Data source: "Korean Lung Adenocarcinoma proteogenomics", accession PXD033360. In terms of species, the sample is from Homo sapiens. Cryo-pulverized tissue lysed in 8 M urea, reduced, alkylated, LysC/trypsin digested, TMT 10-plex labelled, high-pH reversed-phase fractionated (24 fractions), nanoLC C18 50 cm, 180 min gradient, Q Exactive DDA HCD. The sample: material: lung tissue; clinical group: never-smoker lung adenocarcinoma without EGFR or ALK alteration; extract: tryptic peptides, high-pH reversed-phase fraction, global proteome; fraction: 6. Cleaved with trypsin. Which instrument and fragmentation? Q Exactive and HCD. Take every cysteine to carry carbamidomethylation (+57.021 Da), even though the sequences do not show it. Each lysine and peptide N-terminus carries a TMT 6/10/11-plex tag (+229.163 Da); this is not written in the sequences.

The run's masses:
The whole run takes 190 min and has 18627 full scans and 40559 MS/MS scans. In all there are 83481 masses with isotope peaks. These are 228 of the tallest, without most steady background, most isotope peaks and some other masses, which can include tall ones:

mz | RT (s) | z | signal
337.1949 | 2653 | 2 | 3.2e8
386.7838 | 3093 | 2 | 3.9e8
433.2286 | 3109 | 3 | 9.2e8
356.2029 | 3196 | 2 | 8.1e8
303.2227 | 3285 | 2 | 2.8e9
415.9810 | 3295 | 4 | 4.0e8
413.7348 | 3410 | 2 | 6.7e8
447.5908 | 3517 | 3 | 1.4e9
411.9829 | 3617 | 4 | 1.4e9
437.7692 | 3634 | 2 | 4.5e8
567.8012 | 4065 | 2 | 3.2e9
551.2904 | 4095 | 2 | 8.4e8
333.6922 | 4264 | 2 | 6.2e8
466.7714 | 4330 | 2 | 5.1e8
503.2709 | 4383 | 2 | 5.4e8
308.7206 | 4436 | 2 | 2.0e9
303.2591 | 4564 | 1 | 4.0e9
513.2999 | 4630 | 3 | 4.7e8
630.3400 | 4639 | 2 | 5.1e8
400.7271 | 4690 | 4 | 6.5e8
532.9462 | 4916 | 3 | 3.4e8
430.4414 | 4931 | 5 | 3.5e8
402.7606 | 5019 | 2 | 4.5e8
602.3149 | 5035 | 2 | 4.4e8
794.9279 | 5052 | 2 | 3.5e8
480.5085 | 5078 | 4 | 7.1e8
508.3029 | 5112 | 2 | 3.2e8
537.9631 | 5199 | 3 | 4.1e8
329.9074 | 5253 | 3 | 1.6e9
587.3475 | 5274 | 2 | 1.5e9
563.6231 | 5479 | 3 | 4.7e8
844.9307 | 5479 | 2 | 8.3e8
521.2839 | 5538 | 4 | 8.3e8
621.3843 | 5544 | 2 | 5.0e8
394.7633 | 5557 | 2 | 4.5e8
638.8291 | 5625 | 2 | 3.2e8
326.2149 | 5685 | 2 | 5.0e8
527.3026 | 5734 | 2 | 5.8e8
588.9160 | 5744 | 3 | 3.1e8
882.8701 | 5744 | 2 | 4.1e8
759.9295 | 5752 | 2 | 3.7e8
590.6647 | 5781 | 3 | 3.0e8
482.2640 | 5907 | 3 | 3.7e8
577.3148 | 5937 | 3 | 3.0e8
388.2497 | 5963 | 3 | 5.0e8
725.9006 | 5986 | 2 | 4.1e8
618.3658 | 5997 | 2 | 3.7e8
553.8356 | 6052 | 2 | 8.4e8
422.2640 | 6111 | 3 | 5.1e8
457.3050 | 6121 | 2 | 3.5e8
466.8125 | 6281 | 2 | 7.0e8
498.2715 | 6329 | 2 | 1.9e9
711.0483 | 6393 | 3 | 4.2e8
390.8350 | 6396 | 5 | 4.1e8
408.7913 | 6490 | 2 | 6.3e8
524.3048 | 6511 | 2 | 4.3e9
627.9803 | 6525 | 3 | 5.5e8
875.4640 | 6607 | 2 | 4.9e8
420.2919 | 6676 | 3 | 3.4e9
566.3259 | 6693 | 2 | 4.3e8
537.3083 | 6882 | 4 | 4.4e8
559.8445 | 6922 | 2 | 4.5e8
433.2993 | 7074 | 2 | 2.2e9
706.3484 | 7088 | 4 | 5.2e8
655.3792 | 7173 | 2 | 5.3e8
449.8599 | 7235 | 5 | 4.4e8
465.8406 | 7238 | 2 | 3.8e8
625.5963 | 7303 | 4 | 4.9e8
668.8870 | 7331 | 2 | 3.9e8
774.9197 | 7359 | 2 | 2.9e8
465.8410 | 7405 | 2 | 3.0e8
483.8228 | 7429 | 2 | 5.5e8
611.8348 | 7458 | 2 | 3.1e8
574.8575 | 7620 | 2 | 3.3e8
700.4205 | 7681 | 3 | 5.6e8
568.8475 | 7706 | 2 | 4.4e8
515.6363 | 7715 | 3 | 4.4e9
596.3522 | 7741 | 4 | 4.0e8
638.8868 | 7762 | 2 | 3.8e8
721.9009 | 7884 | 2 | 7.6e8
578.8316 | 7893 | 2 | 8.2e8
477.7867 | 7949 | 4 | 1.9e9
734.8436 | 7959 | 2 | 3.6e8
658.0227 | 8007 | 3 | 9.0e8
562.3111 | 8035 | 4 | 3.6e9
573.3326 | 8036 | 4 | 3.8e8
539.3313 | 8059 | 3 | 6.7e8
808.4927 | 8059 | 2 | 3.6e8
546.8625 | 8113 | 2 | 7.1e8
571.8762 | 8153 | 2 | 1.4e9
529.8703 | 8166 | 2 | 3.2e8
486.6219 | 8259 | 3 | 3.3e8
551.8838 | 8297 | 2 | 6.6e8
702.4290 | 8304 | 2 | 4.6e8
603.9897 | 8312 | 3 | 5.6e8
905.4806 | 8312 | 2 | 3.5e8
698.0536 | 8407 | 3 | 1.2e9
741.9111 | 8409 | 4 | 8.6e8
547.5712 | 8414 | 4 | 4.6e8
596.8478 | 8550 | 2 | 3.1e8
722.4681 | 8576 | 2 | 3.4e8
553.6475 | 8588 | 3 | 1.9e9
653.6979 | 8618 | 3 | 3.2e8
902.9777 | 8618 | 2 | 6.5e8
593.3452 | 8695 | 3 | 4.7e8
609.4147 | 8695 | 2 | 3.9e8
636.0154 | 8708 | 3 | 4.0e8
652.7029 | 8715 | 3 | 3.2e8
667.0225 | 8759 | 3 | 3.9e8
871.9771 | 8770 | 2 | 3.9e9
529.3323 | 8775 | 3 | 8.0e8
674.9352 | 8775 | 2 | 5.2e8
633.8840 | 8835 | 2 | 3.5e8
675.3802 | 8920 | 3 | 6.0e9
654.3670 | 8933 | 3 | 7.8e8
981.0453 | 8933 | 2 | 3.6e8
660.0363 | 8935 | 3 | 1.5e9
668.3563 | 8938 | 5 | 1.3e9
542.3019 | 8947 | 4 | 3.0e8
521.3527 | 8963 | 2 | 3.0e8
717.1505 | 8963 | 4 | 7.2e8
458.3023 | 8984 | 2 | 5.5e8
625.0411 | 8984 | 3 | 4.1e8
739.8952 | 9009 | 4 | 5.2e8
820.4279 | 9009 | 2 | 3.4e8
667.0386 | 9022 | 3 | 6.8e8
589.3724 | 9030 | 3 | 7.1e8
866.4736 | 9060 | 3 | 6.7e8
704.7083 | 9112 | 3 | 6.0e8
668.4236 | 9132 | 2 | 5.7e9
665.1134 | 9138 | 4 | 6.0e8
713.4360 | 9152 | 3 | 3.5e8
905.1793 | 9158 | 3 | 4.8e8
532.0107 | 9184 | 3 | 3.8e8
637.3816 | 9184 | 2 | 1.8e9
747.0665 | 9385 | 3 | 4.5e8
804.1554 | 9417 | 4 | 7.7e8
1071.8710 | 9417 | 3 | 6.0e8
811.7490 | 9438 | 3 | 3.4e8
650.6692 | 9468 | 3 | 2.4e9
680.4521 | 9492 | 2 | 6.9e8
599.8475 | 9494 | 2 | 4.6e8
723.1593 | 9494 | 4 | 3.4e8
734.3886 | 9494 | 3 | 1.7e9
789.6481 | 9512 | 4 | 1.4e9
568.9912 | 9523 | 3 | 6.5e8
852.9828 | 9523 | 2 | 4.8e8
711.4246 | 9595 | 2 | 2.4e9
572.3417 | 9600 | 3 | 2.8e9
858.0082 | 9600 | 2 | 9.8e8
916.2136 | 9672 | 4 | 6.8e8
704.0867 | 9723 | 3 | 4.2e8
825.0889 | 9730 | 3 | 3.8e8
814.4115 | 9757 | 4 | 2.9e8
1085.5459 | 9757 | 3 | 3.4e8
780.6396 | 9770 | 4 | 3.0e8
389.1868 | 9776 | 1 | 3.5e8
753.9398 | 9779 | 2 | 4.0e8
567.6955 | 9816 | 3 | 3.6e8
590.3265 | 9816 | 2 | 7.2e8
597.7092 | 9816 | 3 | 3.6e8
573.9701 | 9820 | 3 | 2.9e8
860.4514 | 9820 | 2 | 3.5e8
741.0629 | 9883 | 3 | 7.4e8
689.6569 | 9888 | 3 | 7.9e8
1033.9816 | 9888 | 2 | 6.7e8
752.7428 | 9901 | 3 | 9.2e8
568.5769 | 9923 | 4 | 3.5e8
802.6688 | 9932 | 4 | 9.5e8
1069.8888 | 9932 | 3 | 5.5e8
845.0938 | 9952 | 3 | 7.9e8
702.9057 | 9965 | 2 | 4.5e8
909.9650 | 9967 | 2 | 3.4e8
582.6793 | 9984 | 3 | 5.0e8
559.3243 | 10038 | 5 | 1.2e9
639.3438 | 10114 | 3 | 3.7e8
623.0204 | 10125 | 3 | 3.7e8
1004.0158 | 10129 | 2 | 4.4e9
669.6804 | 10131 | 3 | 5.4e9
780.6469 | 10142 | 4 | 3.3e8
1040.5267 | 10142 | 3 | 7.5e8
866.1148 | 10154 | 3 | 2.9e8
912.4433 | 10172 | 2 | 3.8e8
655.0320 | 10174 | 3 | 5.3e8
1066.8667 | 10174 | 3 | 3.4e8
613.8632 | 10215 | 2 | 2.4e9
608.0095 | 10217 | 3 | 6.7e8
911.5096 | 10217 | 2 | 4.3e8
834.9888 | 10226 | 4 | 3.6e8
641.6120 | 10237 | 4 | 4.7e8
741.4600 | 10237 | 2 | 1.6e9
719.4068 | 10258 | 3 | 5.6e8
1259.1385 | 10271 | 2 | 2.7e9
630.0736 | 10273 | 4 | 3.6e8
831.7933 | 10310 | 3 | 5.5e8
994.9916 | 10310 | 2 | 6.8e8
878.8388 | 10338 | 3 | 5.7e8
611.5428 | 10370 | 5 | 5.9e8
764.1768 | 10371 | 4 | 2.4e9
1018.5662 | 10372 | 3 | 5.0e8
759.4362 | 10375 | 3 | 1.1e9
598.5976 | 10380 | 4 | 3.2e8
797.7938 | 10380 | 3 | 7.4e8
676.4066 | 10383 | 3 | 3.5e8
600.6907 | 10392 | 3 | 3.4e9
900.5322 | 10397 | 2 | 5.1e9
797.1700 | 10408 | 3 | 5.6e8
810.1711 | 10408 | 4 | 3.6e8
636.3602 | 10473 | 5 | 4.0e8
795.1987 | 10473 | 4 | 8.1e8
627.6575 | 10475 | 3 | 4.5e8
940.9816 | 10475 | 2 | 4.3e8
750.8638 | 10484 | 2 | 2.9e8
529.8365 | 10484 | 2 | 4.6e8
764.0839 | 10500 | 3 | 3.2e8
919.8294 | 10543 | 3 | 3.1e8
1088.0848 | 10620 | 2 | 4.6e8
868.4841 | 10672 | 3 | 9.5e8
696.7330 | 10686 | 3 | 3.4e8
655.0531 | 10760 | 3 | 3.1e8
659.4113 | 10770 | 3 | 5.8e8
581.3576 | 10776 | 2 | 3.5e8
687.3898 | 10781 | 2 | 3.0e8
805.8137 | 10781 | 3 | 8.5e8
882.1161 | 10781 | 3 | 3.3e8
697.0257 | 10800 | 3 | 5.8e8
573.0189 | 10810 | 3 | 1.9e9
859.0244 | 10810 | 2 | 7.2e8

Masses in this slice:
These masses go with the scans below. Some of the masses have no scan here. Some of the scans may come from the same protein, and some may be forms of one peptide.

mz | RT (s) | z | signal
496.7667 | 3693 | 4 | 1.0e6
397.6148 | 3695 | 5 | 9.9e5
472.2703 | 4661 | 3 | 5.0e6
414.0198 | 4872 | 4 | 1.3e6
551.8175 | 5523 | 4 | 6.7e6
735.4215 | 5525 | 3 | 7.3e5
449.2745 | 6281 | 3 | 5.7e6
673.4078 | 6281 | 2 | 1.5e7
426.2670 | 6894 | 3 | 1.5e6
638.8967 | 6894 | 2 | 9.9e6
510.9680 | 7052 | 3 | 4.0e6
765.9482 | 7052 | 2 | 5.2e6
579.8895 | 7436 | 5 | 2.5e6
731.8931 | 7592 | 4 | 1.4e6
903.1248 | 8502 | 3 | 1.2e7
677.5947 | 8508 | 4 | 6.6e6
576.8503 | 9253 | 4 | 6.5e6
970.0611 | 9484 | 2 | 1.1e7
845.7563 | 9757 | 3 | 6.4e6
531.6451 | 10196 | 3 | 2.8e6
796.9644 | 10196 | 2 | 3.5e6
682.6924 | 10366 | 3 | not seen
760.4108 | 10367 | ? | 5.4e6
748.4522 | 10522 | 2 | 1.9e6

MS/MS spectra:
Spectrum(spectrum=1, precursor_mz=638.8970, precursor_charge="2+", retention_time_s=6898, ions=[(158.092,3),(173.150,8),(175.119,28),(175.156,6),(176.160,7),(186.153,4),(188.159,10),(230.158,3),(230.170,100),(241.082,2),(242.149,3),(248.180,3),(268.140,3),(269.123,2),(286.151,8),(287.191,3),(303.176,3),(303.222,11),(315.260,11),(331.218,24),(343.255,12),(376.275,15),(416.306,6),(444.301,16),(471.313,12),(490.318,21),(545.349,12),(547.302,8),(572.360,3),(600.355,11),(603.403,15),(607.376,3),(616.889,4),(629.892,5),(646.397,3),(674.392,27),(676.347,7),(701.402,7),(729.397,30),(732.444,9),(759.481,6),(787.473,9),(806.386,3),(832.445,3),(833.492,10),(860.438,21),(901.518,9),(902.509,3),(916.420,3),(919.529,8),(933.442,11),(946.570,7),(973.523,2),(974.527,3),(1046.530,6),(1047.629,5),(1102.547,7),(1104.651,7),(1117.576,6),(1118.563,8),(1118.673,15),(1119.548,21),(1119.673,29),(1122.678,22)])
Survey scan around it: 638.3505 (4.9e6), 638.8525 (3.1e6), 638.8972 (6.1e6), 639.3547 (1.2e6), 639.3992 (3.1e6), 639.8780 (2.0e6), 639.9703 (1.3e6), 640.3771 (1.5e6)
Assignment: TLTELNK, probability 0.99
What each peak is:
tag ion 230.170
a1 303.222
b1 331.218
y1 376.275
a2 416.306
b2 444.301
y2 490.318
b3 545.349
y3 603.403
p-H2O++ 629.892
a4 646.397
b4 674.392
y4 732.444
a5 759.481
b5 787.473
y5 833.492
b6 901.518
y6 946.570
Likely interfering peptide: LQEEMLQR/2 at m/z 638.35, with y1 175.119, y2 303.176, b2 471.313, y4 547.302, b3 600.355, y5 676.347, b4 729.397, b5 860.438, y7 933.442, b6 973.523

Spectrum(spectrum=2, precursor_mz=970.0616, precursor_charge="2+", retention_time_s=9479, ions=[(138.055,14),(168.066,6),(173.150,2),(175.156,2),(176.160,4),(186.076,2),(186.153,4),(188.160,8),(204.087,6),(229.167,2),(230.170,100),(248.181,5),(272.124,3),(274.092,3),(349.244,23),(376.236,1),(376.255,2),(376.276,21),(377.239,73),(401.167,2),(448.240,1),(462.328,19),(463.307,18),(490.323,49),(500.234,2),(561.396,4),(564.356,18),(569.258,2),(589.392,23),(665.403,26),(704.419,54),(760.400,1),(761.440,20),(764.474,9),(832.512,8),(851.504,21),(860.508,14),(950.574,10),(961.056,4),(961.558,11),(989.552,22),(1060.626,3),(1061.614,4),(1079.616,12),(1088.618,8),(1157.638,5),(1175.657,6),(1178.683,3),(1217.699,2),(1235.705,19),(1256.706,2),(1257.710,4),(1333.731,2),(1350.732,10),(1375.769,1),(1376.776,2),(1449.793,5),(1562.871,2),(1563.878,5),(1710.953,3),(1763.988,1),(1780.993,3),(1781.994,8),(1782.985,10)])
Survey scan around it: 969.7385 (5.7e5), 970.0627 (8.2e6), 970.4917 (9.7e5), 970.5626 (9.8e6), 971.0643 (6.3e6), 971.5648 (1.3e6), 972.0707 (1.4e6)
Assignment: FIVDGVEVSVTTSK, probability 0.99
What each peak is:
tag ion 230.170
VDG internal 272.124
a1 349.244
y1 376.276
b1 377.239
DGVE internal 401.167
a2 462.328
y2 463.307
b2 490.323
a3 561.396
y3 564.356
b3 589.392
y4 665.403
b4 704.419
b5 761.440
y5 764.474
a6 832.512
y6 851.504
b6 860.508
y7 950.574
p-H2O++ 961.056
a7 961.558
b7 989.552
a8 1060.626
y8-H2O 1061.614
y8 1079.616
b8 1088.618
b9-H2O 1157.638
b9 1175.657
y9 1178.683
y10-H2O 1217.699
y10 1235.705
b10-H2O 1256.706
y11 1350.732
b11 1375.769
b11 13C 1376.776
y12 1449.793

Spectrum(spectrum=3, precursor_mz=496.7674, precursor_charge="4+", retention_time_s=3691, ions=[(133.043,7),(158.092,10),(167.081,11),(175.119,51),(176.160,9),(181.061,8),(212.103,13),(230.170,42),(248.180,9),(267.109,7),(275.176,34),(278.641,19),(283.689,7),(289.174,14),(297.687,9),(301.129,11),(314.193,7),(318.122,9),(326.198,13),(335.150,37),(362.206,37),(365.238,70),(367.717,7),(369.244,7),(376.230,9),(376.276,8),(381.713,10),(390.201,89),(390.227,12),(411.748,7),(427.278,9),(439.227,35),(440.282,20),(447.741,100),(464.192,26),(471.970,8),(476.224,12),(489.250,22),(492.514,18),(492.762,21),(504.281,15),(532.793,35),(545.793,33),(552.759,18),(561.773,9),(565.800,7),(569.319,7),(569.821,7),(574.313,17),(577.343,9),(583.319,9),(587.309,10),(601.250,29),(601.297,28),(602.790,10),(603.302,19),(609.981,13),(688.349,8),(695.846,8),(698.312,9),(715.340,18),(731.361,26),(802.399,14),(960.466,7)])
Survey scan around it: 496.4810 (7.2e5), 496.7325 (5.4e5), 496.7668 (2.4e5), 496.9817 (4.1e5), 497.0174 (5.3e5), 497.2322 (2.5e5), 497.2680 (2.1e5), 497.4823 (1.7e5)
Assignment: RAHGQDLGTAGSCLRR, probability 0.99
What each peak is:
imm. C(cam) 133.043
y1-NH3 158.092
y1 175.119
tag ion 230.170
b3-NH3++ 289.174
b3++ 297.687
y2-NH3 314.193
b4++ 326.198
b5-NH3++ 381.713
b5++ 390.227
y3-NH3 427.278
b6-NH3++ 439.227
b2-NH3 440.282
b6++ 447.741
y9++ 489.250
p-NH3++++ 492.514
p-NH3++++ 13C 492.762
b7++ 504.281
b8++ 532.793
y10++ 545.793
b9-H2O++ 574.313
b3-NH3 577.343
b9++ 583.319
y4-NH3 587.309
y11++ 603.302
y13++ 695.846
y6-NH3 731.361
y7-NH3 802.399
y9-NH3 960.466

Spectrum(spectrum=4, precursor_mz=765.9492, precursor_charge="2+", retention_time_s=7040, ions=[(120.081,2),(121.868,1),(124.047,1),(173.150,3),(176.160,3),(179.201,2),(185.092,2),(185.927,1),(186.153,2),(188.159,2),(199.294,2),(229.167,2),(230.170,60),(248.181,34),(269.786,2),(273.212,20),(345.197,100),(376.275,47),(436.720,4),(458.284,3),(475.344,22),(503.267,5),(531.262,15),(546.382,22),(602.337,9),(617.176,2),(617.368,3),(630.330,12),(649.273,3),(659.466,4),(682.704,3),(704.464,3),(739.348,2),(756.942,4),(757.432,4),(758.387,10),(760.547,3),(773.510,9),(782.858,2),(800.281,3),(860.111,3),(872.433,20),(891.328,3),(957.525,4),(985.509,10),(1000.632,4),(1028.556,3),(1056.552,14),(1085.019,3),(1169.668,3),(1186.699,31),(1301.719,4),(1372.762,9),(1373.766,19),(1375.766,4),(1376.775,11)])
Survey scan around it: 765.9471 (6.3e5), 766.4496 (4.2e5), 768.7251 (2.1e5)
Assignment: N(deam)GEVQNLAVK, probability 0.99
What each peak is:
tag ion 230.170
b1 345.197
y1 376.275
y2 475.344
a3 503.267
b3 531.262
y3 546.382
a4 602.337
b4 630.330
y4 659.466
p-H2O++ 756.942
p-NH3++ 757.432
b5 758.387
y5 773.510
b6 872.433
a7 957.525
b7 985.509
y7 1000.632
a8 1028.556
b8 1056.552
y9-NH3 1169.668
y9 1186.699

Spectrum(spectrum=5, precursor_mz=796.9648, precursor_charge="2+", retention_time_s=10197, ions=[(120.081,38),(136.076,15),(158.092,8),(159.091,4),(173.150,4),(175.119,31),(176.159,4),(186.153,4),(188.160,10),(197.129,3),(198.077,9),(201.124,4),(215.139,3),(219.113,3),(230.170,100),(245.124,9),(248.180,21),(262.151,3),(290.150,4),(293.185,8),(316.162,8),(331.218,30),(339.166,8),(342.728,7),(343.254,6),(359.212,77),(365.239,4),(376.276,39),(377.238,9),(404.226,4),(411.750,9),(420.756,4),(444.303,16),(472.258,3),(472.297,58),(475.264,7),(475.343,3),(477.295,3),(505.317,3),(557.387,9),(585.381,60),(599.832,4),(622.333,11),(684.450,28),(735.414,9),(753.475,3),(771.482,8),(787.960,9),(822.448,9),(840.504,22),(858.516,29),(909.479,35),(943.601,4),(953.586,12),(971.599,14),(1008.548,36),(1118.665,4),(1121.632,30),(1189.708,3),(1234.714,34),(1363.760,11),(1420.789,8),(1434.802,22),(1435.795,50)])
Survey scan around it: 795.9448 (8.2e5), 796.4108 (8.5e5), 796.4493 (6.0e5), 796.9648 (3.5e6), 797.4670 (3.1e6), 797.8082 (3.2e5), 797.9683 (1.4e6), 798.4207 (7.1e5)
Assignment: ELLVSSIFAAASR, probability 0.99
What each peak is:
imm. F 120.081
y1-NH3 158.092
y1 175.119
SI internal 201.124
FA internal 219.113
tag ion 230.170
y2-NH3 245.124
y2 262.151
FAA internal 290.150
y3-NH3 316.162
a1 331.218
b1 359.212
y4 404.226
a2 444.303
b2 472.297
y5 475.264
a3 557.387
b3 585.381
y6 622.333
b4 684.450
y7 735.414
b5-H2O 753.475
b5 771.482
p-H2O++ 787.960
y8 822.448
b6-H2O 840.504
b6 858.516
y9 909.479
a7 943.601
b7-H2O 953.586
b7 971.599
y10 1008.548
b8 1118.665
y11 1121.632
b9 1189.708
y12 1234.714

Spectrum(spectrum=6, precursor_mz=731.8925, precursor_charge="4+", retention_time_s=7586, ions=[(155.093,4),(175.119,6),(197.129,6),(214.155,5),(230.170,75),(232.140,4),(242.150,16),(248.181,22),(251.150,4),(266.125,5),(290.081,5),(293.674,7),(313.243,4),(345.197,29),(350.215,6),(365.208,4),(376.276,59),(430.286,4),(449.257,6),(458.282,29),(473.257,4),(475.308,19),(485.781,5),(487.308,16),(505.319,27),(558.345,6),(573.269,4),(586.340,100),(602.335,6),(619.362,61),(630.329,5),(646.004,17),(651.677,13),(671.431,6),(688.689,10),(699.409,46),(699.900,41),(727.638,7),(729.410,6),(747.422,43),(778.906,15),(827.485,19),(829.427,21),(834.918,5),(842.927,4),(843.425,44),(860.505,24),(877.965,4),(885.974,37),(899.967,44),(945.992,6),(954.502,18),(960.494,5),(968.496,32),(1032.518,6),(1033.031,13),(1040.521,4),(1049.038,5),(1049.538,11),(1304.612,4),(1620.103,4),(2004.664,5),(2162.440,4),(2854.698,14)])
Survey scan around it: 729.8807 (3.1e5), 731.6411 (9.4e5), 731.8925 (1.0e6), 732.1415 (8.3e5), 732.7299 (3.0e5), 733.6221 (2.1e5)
Assignment: DLQLQCEANVRELHQLQNEK as its M+1 isotope, probability 0.99
What each peak is:
LQ-CO internal 214.155
tag ion 230.170
LQ internal 242.150
LH internal 251.150
HQ internal 266.125
CE internal 290.081
b1 345.197
y4-H2O++ 365.208
y1 376.276
a2 430.286
b2 458.282
y6-H2O++ 485.781
y2-H2O 487.308
y2 505.319
a3 558.345
b3 586.340
y3-NH3 602.335
y3 619.362
b14+++ 646.004
b15+++ 688.689
y4-H2O 729.410
y4 747.422
b11++ 778.906
b5 827.485
b12-NH3++ 834.918
b12++ 843.425
y5 860.505
b13++ 899.967
b14++ 968.496
y15-NH3++ 1040.521
y15++ 1049.038
y15++ 13C 1049.538

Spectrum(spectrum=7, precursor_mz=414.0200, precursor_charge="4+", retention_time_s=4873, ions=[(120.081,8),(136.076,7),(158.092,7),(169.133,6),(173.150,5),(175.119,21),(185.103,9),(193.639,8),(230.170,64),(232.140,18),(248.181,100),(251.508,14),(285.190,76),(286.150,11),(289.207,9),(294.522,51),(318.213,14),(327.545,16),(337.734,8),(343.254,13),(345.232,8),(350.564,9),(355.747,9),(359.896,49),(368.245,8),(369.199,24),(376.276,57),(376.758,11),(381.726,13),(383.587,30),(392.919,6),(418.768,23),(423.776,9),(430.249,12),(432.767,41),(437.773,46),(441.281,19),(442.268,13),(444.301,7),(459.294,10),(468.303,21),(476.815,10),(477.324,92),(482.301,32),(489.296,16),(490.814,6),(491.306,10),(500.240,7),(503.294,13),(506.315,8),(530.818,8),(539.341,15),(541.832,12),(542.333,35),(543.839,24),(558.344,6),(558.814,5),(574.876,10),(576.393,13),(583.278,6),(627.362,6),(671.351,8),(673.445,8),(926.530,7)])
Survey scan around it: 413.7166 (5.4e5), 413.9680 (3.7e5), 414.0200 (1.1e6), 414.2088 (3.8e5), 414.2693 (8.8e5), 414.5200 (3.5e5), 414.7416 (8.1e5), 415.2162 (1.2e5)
Assignment: RPIREVPVTK, probability 0.99
What each peak is:
b1++ 193.639
tag ion 230.170
b4+++ 251.508
b5+++ 294.522
b6+++ 327.545
b7+++ 359.896
b4-NH3++ 368.245
y1 376.276
b4++ 376.758
b8+++ 392.919
b5-NH3++ 432.767
b5++ 441.281
y2 477.324
b6-NH3++ 482.301
b6++ 490.814
b7++ 539.341
y3 576.393
y4 673.445

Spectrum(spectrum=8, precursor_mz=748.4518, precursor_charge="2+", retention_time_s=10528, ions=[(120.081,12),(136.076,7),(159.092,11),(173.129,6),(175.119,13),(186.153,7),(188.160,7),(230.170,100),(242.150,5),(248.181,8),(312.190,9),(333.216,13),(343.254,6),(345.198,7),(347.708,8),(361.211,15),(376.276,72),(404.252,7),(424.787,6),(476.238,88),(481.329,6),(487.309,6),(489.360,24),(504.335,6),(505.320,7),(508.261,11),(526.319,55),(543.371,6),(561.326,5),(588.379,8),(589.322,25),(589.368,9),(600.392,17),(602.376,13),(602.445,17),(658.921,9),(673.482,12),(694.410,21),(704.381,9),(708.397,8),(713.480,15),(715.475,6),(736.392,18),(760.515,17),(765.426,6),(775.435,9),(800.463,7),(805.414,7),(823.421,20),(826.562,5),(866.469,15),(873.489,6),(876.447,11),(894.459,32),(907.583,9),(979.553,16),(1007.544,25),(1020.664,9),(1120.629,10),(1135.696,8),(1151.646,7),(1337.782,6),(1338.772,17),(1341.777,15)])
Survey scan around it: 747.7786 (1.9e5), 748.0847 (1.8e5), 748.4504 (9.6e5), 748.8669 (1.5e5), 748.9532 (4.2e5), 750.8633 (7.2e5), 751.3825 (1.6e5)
Assignment: MDLFSALIK, probability 0.99
What each peak is:
imm. F 120.081
tag ion 230.170
a1 333.216
b1 361.211
y1 376.276
b2 476.238
y2 489.360
a3 561.326
b3 589.322
y3 602.445
y4 673.482
a4 708.397
b4 736.392
y5 760.515
b5-H2O 805.414
b5 823.421
a6 866.469
b6-H2O 876.447
b6 894.459
y6 907.583
a7 979.553
b7 1007.544
y7 1020.664
b8 1120.629
y8 1135.696

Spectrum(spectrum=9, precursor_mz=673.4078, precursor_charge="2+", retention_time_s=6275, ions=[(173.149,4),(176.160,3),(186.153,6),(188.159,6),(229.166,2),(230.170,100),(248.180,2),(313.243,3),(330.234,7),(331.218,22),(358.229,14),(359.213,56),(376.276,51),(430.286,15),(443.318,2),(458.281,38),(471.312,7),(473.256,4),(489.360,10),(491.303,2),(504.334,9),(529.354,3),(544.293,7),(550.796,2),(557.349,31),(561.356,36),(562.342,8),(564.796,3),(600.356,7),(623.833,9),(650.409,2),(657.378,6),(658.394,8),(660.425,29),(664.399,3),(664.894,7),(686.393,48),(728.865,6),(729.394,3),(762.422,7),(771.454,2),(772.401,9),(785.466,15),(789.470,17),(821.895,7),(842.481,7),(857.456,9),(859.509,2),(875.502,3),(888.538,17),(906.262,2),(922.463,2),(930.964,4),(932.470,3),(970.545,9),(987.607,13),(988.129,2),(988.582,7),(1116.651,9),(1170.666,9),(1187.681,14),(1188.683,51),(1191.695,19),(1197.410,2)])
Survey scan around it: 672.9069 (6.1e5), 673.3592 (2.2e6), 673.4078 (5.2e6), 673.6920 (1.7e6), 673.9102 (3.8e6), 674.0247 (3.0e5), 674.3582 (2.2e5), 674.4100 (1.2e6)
Assignment: EVVEVGQK, probability 0.99
What each peak is:
tag ion 230.170
a1 331.218
b1 359.213
y1 376.276
a2 430.286
b2 458.281
y2 504.334
a3 529.354
b3 557.349
y3 561.356
a4 658.394
y4 660.425
p-H2O++ 664.399
p-NH3++ 664.894
b4 686.393
y5-H2O 771.454
b5 785.466
y5 789.470
b6 842.481
y6 888.538
b7 970.545
y7 987.607

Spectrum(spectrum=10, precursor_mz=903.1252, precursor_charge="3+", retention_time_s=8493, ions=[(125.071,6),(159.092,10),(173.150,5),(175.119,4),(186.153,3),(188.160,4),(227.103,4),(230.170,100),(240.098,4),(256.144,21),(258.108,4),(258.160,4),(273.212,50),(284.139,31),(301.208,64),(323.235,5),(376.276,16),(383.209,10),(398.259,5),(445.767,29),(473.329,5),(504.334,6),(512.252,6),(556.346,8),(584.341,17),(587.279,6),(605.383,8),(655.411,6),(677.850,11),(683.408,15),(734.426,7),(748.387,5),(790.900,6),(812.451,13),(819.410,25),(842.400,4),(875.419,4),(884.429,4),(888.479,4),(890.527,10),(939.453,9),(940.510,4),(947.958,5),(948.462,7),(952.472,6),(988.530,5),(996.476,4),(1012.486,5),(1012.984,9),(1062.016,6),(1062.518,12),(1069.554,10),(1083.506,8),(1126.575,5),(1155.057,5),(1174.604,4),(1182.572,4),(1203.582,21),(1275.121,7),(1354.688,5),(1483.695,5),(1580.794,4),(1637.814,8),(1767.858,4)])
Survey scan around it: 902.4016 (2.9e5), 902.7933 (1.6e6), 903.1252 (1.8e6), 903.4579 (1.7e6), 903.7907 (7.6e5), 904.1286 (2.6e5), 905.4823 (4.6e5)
Assignment: APWVEQEGPEYWDRETQK as its M+1 isotope, probability 0.99
What each peak is:
imm. W 159.092
PE internal 227.103
tag ion 230.170
EQ-H2O internal 240.098
PW-CO internal 256.144
EQ internal 258.108
a1 273.212
PW internal 284.139
b1 301.208
y1 376.276
PWV internal 383.209
b2 398.259
y5++ 445.767
y2 504.334
PWVE internal 512.252
a3 556.346
b3 584.341
y3 605.383
a4 655.411
y8++ 677.850
b4 683.408
y4 734.426
y10++ 790.900
b5 812.451
y11++ 819.410
y12-NH3++ 875.419
y5 890.527
y13-NH3++ 939.453
b6 940.510
y13++ 947.958
y13++ 13C 948.462
y6-NH3 988.530
y14++ 1012.486
y14++ 13C 1012.984
y15++ 1062.016
y15++ 13C 1062.518
b7 1069.554
b8 1126.575
y16++ 1155.057
y7-NH3 1174.604
y17++ 1203.582
y8 1354.688
y10 1580.794
y11 1637.814

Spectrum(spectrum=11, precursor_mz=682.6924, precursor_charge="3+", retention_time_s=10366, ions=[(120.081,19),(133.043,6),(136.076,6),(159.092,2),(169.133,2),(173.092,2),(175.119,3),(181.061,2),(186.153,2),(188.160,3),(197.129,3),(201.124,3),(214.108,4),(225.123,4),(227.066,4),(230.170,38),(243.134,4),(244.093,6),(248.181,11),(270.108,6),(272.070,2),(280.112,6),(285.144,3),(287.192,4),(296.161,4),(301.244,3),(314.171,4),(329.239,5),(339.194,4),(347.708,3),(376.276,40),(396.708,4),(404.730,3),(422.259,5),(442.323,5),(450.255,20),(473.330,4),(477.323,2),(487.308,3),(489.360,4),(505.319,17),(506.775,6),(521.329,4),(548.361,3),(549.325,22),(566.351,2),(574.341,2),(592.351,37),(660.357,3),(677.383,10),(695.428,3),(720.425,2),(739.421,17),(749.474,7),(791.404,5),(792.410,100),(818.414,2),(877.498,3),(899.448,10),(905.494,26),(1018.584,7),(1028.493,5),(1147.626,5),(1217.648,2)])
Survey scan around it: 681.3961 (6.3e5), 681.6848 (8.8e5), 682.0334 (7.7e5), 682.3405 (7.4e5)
Assignment: GYVQDLLECFSEK, probability 0.99
What each peak is:
imm. F 120.081
imm. C(cam) 133.043
imm. Y 136.076
LE-H2O internal 225.123
tag ion 230.170
LE internal 243.134
QD internal 244.093
b1 287.192
y1 376.276
a2 422.259
b2 450.255
y2-H2O 487.308
y2 505.319
a3 521.329
b3 549.325
y3-H2O 574.341
y3 592.351
b4-NH3 660.357
b4 677.383
y4 739.421
b5 792.410
a6 877.498
y5 899.448
b6 905.494
b7 1018.584
y6 1028.493
b8 1147.626

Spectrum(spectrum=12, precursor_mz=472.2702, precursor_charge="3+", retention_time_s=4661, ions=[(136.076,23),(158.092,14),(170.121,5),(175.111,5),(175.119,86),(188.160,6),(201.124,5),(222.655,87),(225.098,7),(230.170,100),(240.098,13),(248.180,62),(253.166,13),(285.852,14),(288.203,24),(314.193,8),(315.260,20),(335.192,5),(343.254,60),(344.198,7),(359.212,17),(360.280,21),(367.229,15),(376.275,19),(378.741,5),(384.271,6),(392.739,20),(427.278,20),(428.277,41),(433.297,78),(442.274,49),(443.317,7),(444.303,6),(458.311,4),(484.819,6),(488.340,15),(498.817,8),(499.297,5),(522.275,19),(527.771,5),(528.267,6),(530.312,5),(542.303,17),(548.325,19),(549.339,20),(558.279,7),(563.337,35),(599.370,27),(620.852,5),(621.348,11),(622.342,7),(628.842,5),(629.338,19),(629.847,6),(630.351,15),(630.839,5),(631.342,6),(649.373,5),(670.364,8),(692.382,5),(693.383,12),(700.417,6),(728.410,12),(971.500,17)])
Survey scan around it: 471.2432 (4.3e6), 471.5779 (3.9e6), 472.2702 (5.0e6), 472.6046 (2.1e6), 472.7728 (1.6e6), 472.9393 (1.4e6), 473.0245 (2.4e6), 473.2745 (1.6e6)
Assignment: LQQEQDLRR, probability 0.95
What each peak is:
y1-NH3 158.092
y1 175.119
y3++ 222.655
tag ion 230.170
y2-NH3 314.193
a1 315.260
y5-H2O++ 335.192
b1 343.254
y5++ 344.198
y3-NH3 427.278
a2 443.317
y3 444.303
y8-H2O++ 527.771
y8-NH3++ 528.267
y4-NH3 542.303
b3 599.370
y5-NH3 670.364
a4 700.417
b4 728.410
b6 971.500

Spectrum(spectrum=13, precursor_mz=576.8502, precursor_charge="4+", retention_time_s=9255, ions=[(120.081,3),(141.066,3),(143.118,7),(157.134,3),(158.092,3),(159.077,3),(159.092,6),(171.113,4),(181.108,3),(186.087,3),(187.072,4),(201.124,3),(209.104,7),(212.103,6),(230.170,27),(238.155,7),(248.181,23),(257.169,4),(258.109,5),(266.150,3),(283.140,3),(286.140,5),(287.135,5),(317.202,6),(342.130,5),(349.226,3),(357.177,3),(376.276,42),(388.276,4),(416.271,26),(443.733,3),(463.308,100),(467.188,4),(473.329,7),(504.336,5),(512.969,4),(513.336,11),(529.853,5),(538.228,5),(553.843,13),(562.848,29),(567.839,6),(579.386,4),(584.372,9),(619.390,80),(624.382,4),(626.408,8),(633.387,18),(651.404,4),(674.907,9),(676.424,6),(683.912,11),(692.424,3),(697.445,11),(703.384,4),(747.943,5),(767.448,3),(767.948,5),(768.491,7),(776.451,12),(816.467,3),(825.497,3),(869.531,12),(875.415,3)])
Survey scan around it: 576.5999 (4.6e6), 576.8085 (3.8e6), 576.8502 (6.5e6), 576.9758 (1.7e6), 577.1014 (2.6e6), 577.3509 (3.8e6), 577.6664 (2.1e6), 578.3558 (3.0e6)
Assignment: SVPLAATSM(ox)LITQGLISK, probability 0.90
What each peak is:
tag ion 230.170
TQG internal 287.135
b1 317.202
y1 376.276
a2 388.276
b2 416.271
y2 463.308
b4 626.408
y10++ 674.907
b5 697.445
b7 869.531

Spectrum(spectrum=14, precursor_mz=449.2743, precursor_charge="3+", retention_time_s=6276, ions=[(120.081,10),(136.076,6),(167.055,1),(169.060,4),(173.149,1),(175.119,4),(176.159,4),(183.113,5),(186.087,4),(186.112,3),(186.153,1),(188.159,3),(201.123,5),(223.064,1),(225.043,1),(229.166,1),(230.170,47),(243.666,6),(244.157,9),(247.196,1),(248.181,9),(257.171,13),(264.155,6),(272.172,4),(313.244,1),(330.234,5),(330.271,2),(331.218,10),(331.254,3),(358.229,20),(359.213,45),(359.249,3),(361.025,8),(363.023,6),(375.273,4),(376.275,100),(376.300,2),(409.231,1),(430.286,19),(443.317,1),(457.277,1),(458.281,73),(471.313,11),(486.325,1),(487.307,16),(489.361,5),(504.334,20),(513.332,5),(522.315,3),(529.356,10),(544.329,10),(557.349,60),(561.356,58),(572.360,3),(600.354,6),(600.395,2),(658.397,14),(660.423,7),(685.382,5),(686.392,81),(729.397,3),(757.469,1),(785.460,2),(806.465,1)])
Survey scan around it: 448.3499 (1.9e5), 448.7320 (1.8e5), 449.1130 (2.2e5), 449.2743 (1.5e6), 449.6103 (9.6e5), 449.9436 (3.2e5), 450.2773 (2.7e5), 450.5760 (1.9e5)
The same neutral mass as scan 9, in a different charge state and at about the same time. Recurring here: that scan's b2, b3, b4, b5, y1, y2, y3 and y4.
Assignment: EVVEVGQK, probability 0.99
What each peak is:
GQ internal 186.087
tag ion 230.170
y2-NH3++ 244.157
a1 331.218
b1 359.213
y1-NH3 359.249
y1 376.275
a2 430.286
b2 458.281
y2-H2O 486.325
y2-NH3 487.307
y2 504.334
a3 529.356
y3-NH3 544.329
b3 557.349
y3 561.356
a4 658.397
y4 660.423
b4 686.392
a5 757.469
b5 785.460

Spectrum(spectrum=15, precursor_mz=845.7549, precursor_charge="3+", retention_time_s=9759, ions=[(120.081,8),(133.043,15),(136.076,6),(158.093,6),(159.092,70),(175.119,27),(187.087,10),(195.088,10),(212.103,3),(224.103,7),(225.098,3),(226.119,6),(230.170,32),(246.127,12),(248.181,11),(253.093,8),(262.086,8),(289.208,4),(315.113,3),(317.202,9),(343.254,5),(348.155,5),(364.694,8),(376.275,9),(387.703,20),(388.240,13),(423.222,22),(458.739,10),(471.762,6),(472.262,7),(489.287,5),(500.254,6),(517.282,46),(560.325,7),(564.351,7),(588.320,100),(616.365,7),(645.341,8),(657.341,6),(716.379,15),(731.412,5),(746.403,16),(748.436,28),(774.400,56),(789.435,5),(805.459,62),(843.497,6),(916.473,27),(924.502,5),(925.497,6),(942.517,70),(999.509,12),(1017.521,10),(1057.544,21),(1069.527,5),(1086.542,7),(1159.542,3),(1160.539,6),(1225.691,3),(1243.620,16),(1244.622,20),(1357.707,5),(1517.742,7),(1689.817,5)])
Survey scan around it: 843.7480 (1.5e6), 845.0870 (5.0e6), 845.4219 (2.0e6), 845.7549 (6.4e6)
Assignment: SAEAWAATCIWDHGPSYLLR as its M+2 isotope, probability 0.99
What each peak is:
imm. C(cam) 133.043
imm. Y 136.076
y1-NH3 158.093
imm. W 159.092
y1 175.119
HG internal 195.088
DH-CO internal 225.098
tag ion 230.170
DH internal 253.093
TC internal 262.086
a1 289.208
b1 317.202
PSY internal 348.155
b2 388.240
y8++ 471.762
y8++ 13C 472.262
a3 489.287
b3 517.282
a4 560.325
y4 564.351
b4 588.320
y6-NH3 731.412
a5 746.403
y6 748.436
b5 774.400
y7 805.459
b7 916.473
y8-H2O 924.502
y8-NH3 925.497
y8 942.517
b8-H2O 999.509
b8 1017.521
y9 1057.544
b9-H2O 1159.542
b9-H2O 13C 1160.539
y10 1243.620
y10 13C 1244.622

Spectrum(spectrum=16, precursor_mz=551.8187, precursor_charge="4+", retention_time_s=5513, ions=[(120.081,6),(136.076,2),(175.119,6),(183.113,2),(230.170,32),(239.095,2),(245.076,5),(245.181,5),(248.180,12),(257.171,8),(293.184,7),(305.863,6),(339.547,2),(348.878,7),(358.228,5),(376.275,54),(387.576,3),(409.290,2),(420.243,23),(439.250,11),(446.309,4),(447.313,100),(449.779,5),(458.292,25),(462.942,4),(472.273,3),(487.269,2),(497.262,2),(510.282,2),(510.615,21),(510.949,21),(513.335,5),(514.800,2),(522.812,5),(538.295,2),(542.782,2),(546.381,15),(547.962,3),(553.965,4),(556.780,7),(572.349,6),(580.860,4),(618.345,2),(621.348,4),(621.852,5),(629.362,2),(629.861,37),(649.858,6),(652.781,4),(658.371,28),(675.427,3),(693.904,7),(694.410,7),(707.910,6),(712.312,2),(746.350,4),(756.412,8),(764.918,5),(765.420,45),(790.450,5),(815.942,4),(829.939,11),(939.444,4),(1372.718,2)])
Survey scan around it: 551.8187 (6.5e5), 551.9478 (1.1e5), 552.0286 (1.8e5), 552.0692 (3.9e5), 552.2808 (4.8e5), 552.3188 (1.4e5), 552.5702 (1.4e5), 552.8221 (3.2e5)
Assignment: RKGDEVDGVDEVAK, probability 0.99
What each peak is:
tag ion 230.170
DE internal 245.076
b4+++ 305.863
b5+++ 348.878
y1 376.275
b7+++ 420.243
b8+++ 439.250
y2 447.313
b4-NH3++ 449.779
b4++ 458.292
b9+++ 472.273
b10+++ 510.615
b10+++ 13C 510.949
b5++ 522.812
y3 546.381
b6++ 572.349
b7-NH3++ 621.348
b7-NH3++ 13C 621.852
b7++ 629.861
b8-NH3++ 649.858
b8++ 658.371
y4 675.427
b9++ 707.910
b10-H2O++ 756.412
b10++ 765.420
y5 790.450
b11++ 829.939

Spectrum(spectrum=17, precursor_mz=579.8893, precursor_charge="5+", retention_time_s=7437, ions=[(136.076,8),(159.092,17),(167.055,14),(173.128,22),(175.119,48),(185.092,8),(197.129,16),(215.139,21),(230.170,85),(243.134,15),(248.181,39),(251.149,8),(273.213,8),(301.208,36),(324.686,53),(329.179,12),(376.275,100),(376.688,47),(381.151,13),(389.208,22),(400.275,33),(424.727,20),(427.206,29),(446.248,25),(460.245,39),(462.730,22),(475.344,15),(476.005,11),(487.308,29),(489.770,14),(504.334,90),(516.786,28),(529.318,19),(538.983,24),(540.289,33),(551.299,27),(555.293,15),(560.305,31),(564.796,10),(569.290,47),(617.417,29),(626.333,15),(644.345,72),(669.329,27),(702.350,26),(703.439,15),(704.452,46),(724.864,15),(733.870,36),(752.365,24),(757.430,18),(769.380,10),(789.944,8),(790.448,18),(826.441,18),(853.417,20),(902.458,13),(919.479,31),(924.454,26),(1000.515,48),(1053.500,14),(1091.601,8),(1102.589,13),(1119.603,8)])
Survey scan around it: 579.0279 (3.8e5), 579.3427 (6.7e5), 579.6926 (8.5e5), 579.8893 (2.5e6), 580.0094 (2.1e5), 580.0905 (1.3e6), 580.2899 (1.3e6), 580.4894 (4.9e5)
Assignment: AVEDINEHITDAQLEAM(ox)TELHDR, probability 0.90
What each peak is:
y1 175.119
tag ion 230.170
a1 273.213
b1 301.208
y6-H2O++ 376.688
NEH internal 381.151
b2 400.275
y3 427.206
b3 529.318
y4 540.289
b8++ 569.290
b4-H2O 626.333
b4 644.345
y5 669.329
b11-H2O++ 724.864
b11++ 733.870
y6-H2O 752.365
b5 757.430
y7-CH4SO 853.417
y8-CH4SO 924.454
b7 1000.515
y9-CH4SO 1053.500
Likely interfering peptide: RFDEAALSIQK/3 at m/z 579.34, with y1 376.275, y2 504.334, y3 617.417, y4 704.452, b6 919.479, b8 1119.603

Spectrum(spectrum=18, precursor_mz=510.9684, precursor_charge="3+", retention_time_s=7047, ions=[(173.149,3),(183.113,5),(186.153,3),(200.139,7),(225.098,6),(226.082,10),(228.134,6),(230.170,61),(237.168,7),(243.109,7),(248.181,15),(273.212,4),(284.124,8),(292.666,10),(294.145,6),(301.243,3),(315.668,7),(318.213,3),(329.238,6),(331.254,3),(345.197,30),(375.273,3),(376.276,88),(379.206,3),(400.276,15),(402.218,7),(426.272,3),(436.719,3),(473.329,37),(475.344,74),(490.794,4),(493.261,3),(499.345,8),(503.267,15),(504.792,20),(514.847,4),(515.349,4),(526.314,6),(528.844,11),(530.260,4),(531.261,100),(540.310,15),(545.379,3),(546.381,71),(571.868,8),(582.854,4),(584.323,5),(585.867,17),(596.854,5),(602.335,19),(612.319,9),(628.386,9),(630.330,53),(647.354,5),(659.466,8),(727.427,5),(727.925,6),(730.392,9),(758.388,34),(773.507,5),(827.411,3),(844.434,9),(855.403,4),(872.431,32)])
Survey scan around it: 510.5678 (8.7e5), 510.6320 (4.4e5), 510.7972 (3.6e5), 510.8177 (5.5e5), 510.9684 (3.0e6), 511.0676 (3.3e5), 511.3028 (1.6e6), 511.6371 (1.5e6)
The same neutral mass as scan 4, in a different charge state and at about the same time. The peaks in common include that scan's b4, b5, b6, y1, y2, y3, y4 and y5.
Assignment: N(deam)GEVQNLAVK, probability 0.99
What each peak is:
VQ-CO internal 200.139
VQ internal 228.134
tag ion 230.170
QN internal 243.109
b1 345.197
y1 376.276
b2 402.218
y2 475.344
a3 503.267
b3 531.261
y3 546.381
a4 602.335
b4-H2O 612.319
b4 630.330
y4 659.466
a5 730.392
b5 758.388
y5 773.507
a6 844.434
b6-NH3 855.403
b6 872.431

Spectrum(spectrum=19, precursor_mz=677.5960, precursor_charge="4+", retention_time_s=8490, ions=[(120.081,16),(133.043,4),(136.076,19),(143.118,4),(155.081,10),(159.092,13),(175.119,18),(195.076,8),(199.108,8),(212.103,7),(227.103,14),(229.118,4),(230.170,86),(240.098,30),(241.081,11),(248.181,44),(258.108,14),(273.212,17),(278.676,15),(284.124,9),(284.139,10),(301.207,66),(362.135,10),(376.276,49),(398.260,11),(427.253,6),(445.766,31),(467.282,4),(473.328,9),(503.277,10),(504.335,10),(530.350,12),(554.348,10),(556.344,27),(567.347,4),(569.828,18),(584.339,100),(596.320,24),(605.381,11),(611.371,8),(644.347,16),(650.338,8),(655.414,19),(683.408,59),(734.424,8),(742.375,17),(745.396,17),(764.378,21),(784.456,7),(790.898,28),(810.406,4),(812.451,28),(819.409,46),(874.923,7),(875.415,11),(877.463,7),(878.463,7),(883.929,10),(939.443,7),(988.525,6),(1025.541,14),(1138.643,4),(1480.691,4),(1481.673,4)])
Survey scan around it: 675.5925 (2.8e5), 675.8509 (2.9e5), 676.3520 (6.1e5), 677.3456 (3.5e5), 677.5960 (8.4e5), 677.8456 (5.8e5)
Assignment: APWVEQEGPEYWDRETQK as its M+1 isotope, probability 0.99
What each peak is:
imm. Y 136.076
GP internal 155.081
imm. W 159.092
PE-CO internal 199.108
PE internal 227.103
VE internal 229.118
tag ion 230.170
EQ-H2O internal 240.098
EQ internal 258.108
a1 273.212
EGP internal 284.124
PW internal 284.139
b1 301.207
y1 376.276
b2 398.260
y5++ 445.766
y6++ 503.277
y2 504.335
a3 556.344
b3 584.339
y7++ 596.320
y3 605.381
a4 655.414
b4 683.408
y4 734.424
y9++ 742.375
a5 784.456
y10++ 790.898
y11-H2O++ 810.406
b5 812.451
y11++ 819.409
y12-H2O++ 874.923
y12-NH3++ 875.415
y12++ 883.929
y13-NH3++ 939.443
y6-NH3 988.525

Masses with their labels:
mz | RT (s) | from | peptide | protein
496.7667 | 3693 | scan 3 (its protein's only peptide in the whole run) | RAHGQDLGTAGSCLRR | COL4A5 (rests on one peptide)
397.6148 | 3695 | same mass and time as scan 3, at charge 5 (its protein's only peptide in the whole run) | RAHGQDLGTAGSCLRR | COL4A5 (rests on one peptide)
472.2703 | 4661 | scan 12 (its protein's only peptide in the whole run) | LQQEQDLRR | PHIP (rests on one peptide)
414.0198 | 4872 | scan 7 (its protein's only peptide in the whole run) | RPIREVPVTK | OCRL (rests on one peptide)
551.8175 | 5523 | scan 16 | RKGDEVDGVDEVAK | PARP1
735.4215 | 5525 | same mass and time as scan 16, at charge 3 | RKGDEVDGVDEVAK | PARP1
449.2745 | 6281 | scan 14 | EVVEVGQK | SLK
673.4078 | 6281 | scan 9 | EVVEVGQK | SLK
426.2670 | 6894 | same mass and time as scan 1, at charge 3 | TLTELNK | SNAP23
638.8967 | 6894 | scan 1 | TLTELNK | SNAP23
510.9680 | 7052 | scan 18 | N(deam)GEVQNLAVK | CAND1 (or a close relative)
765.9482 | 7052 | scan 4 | N(deam)GEVQNLAVK | CAND1 (or a close relative)
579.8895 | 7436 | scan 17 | AVEDINEHITDAQLEAM(ox)TELHDR | SLK
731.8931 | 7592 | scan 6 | DLQLQCEANVRELHQLQNEK as its M+1 isotope | SLK
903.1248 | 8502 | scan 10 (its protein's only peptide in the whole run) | APWVEQEGPEYWDRETQK as its M+1 isotope | HLA-C (rests on one peptide)
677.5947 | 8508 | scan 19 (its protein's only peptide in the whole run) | APWVEQEGPEYWDRETQK as its M+1 isotope | HLA-C (rests on one peptide)
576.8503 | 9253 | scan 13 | SVPLAATSM(ox)LITQGLISK | OCIAD1
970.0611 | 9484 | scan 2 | FIVDGVEVSVTTSK | SLK
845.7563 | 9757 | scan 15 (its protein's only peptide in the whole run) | SAEAWAATCIWDHGPSYLLR as its M+2 isotope | PI15 (rests on one peptide)
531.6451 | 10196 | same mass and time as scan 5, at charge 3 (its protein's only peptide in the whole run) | ELLVSSIFAAASR | ARHGAP21 (rests on one peptide)
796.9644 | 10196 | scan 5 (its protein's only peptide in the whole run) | ELLVSSIFAAASR | ARHGAP21 (rests on one peptide)
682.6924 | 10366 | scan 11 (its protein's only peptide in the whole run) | GYVQDLLECFSEK | PAXBP1 (rests on one peptide)
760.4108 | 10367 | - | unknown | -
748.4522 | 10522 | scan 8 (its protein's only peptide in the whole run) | MDLFSALIK | UBE2O (rests on one peptide)

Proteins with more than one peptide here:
- Scans 2, 6, 9, 14 and 17: 4 peptides of STE20-like serine/threonine-protein kinase (SLK, Q9H2G2). These scans cover residues 393-415, 576-583, 798-811 and 1133-1152 of its 1235 residues.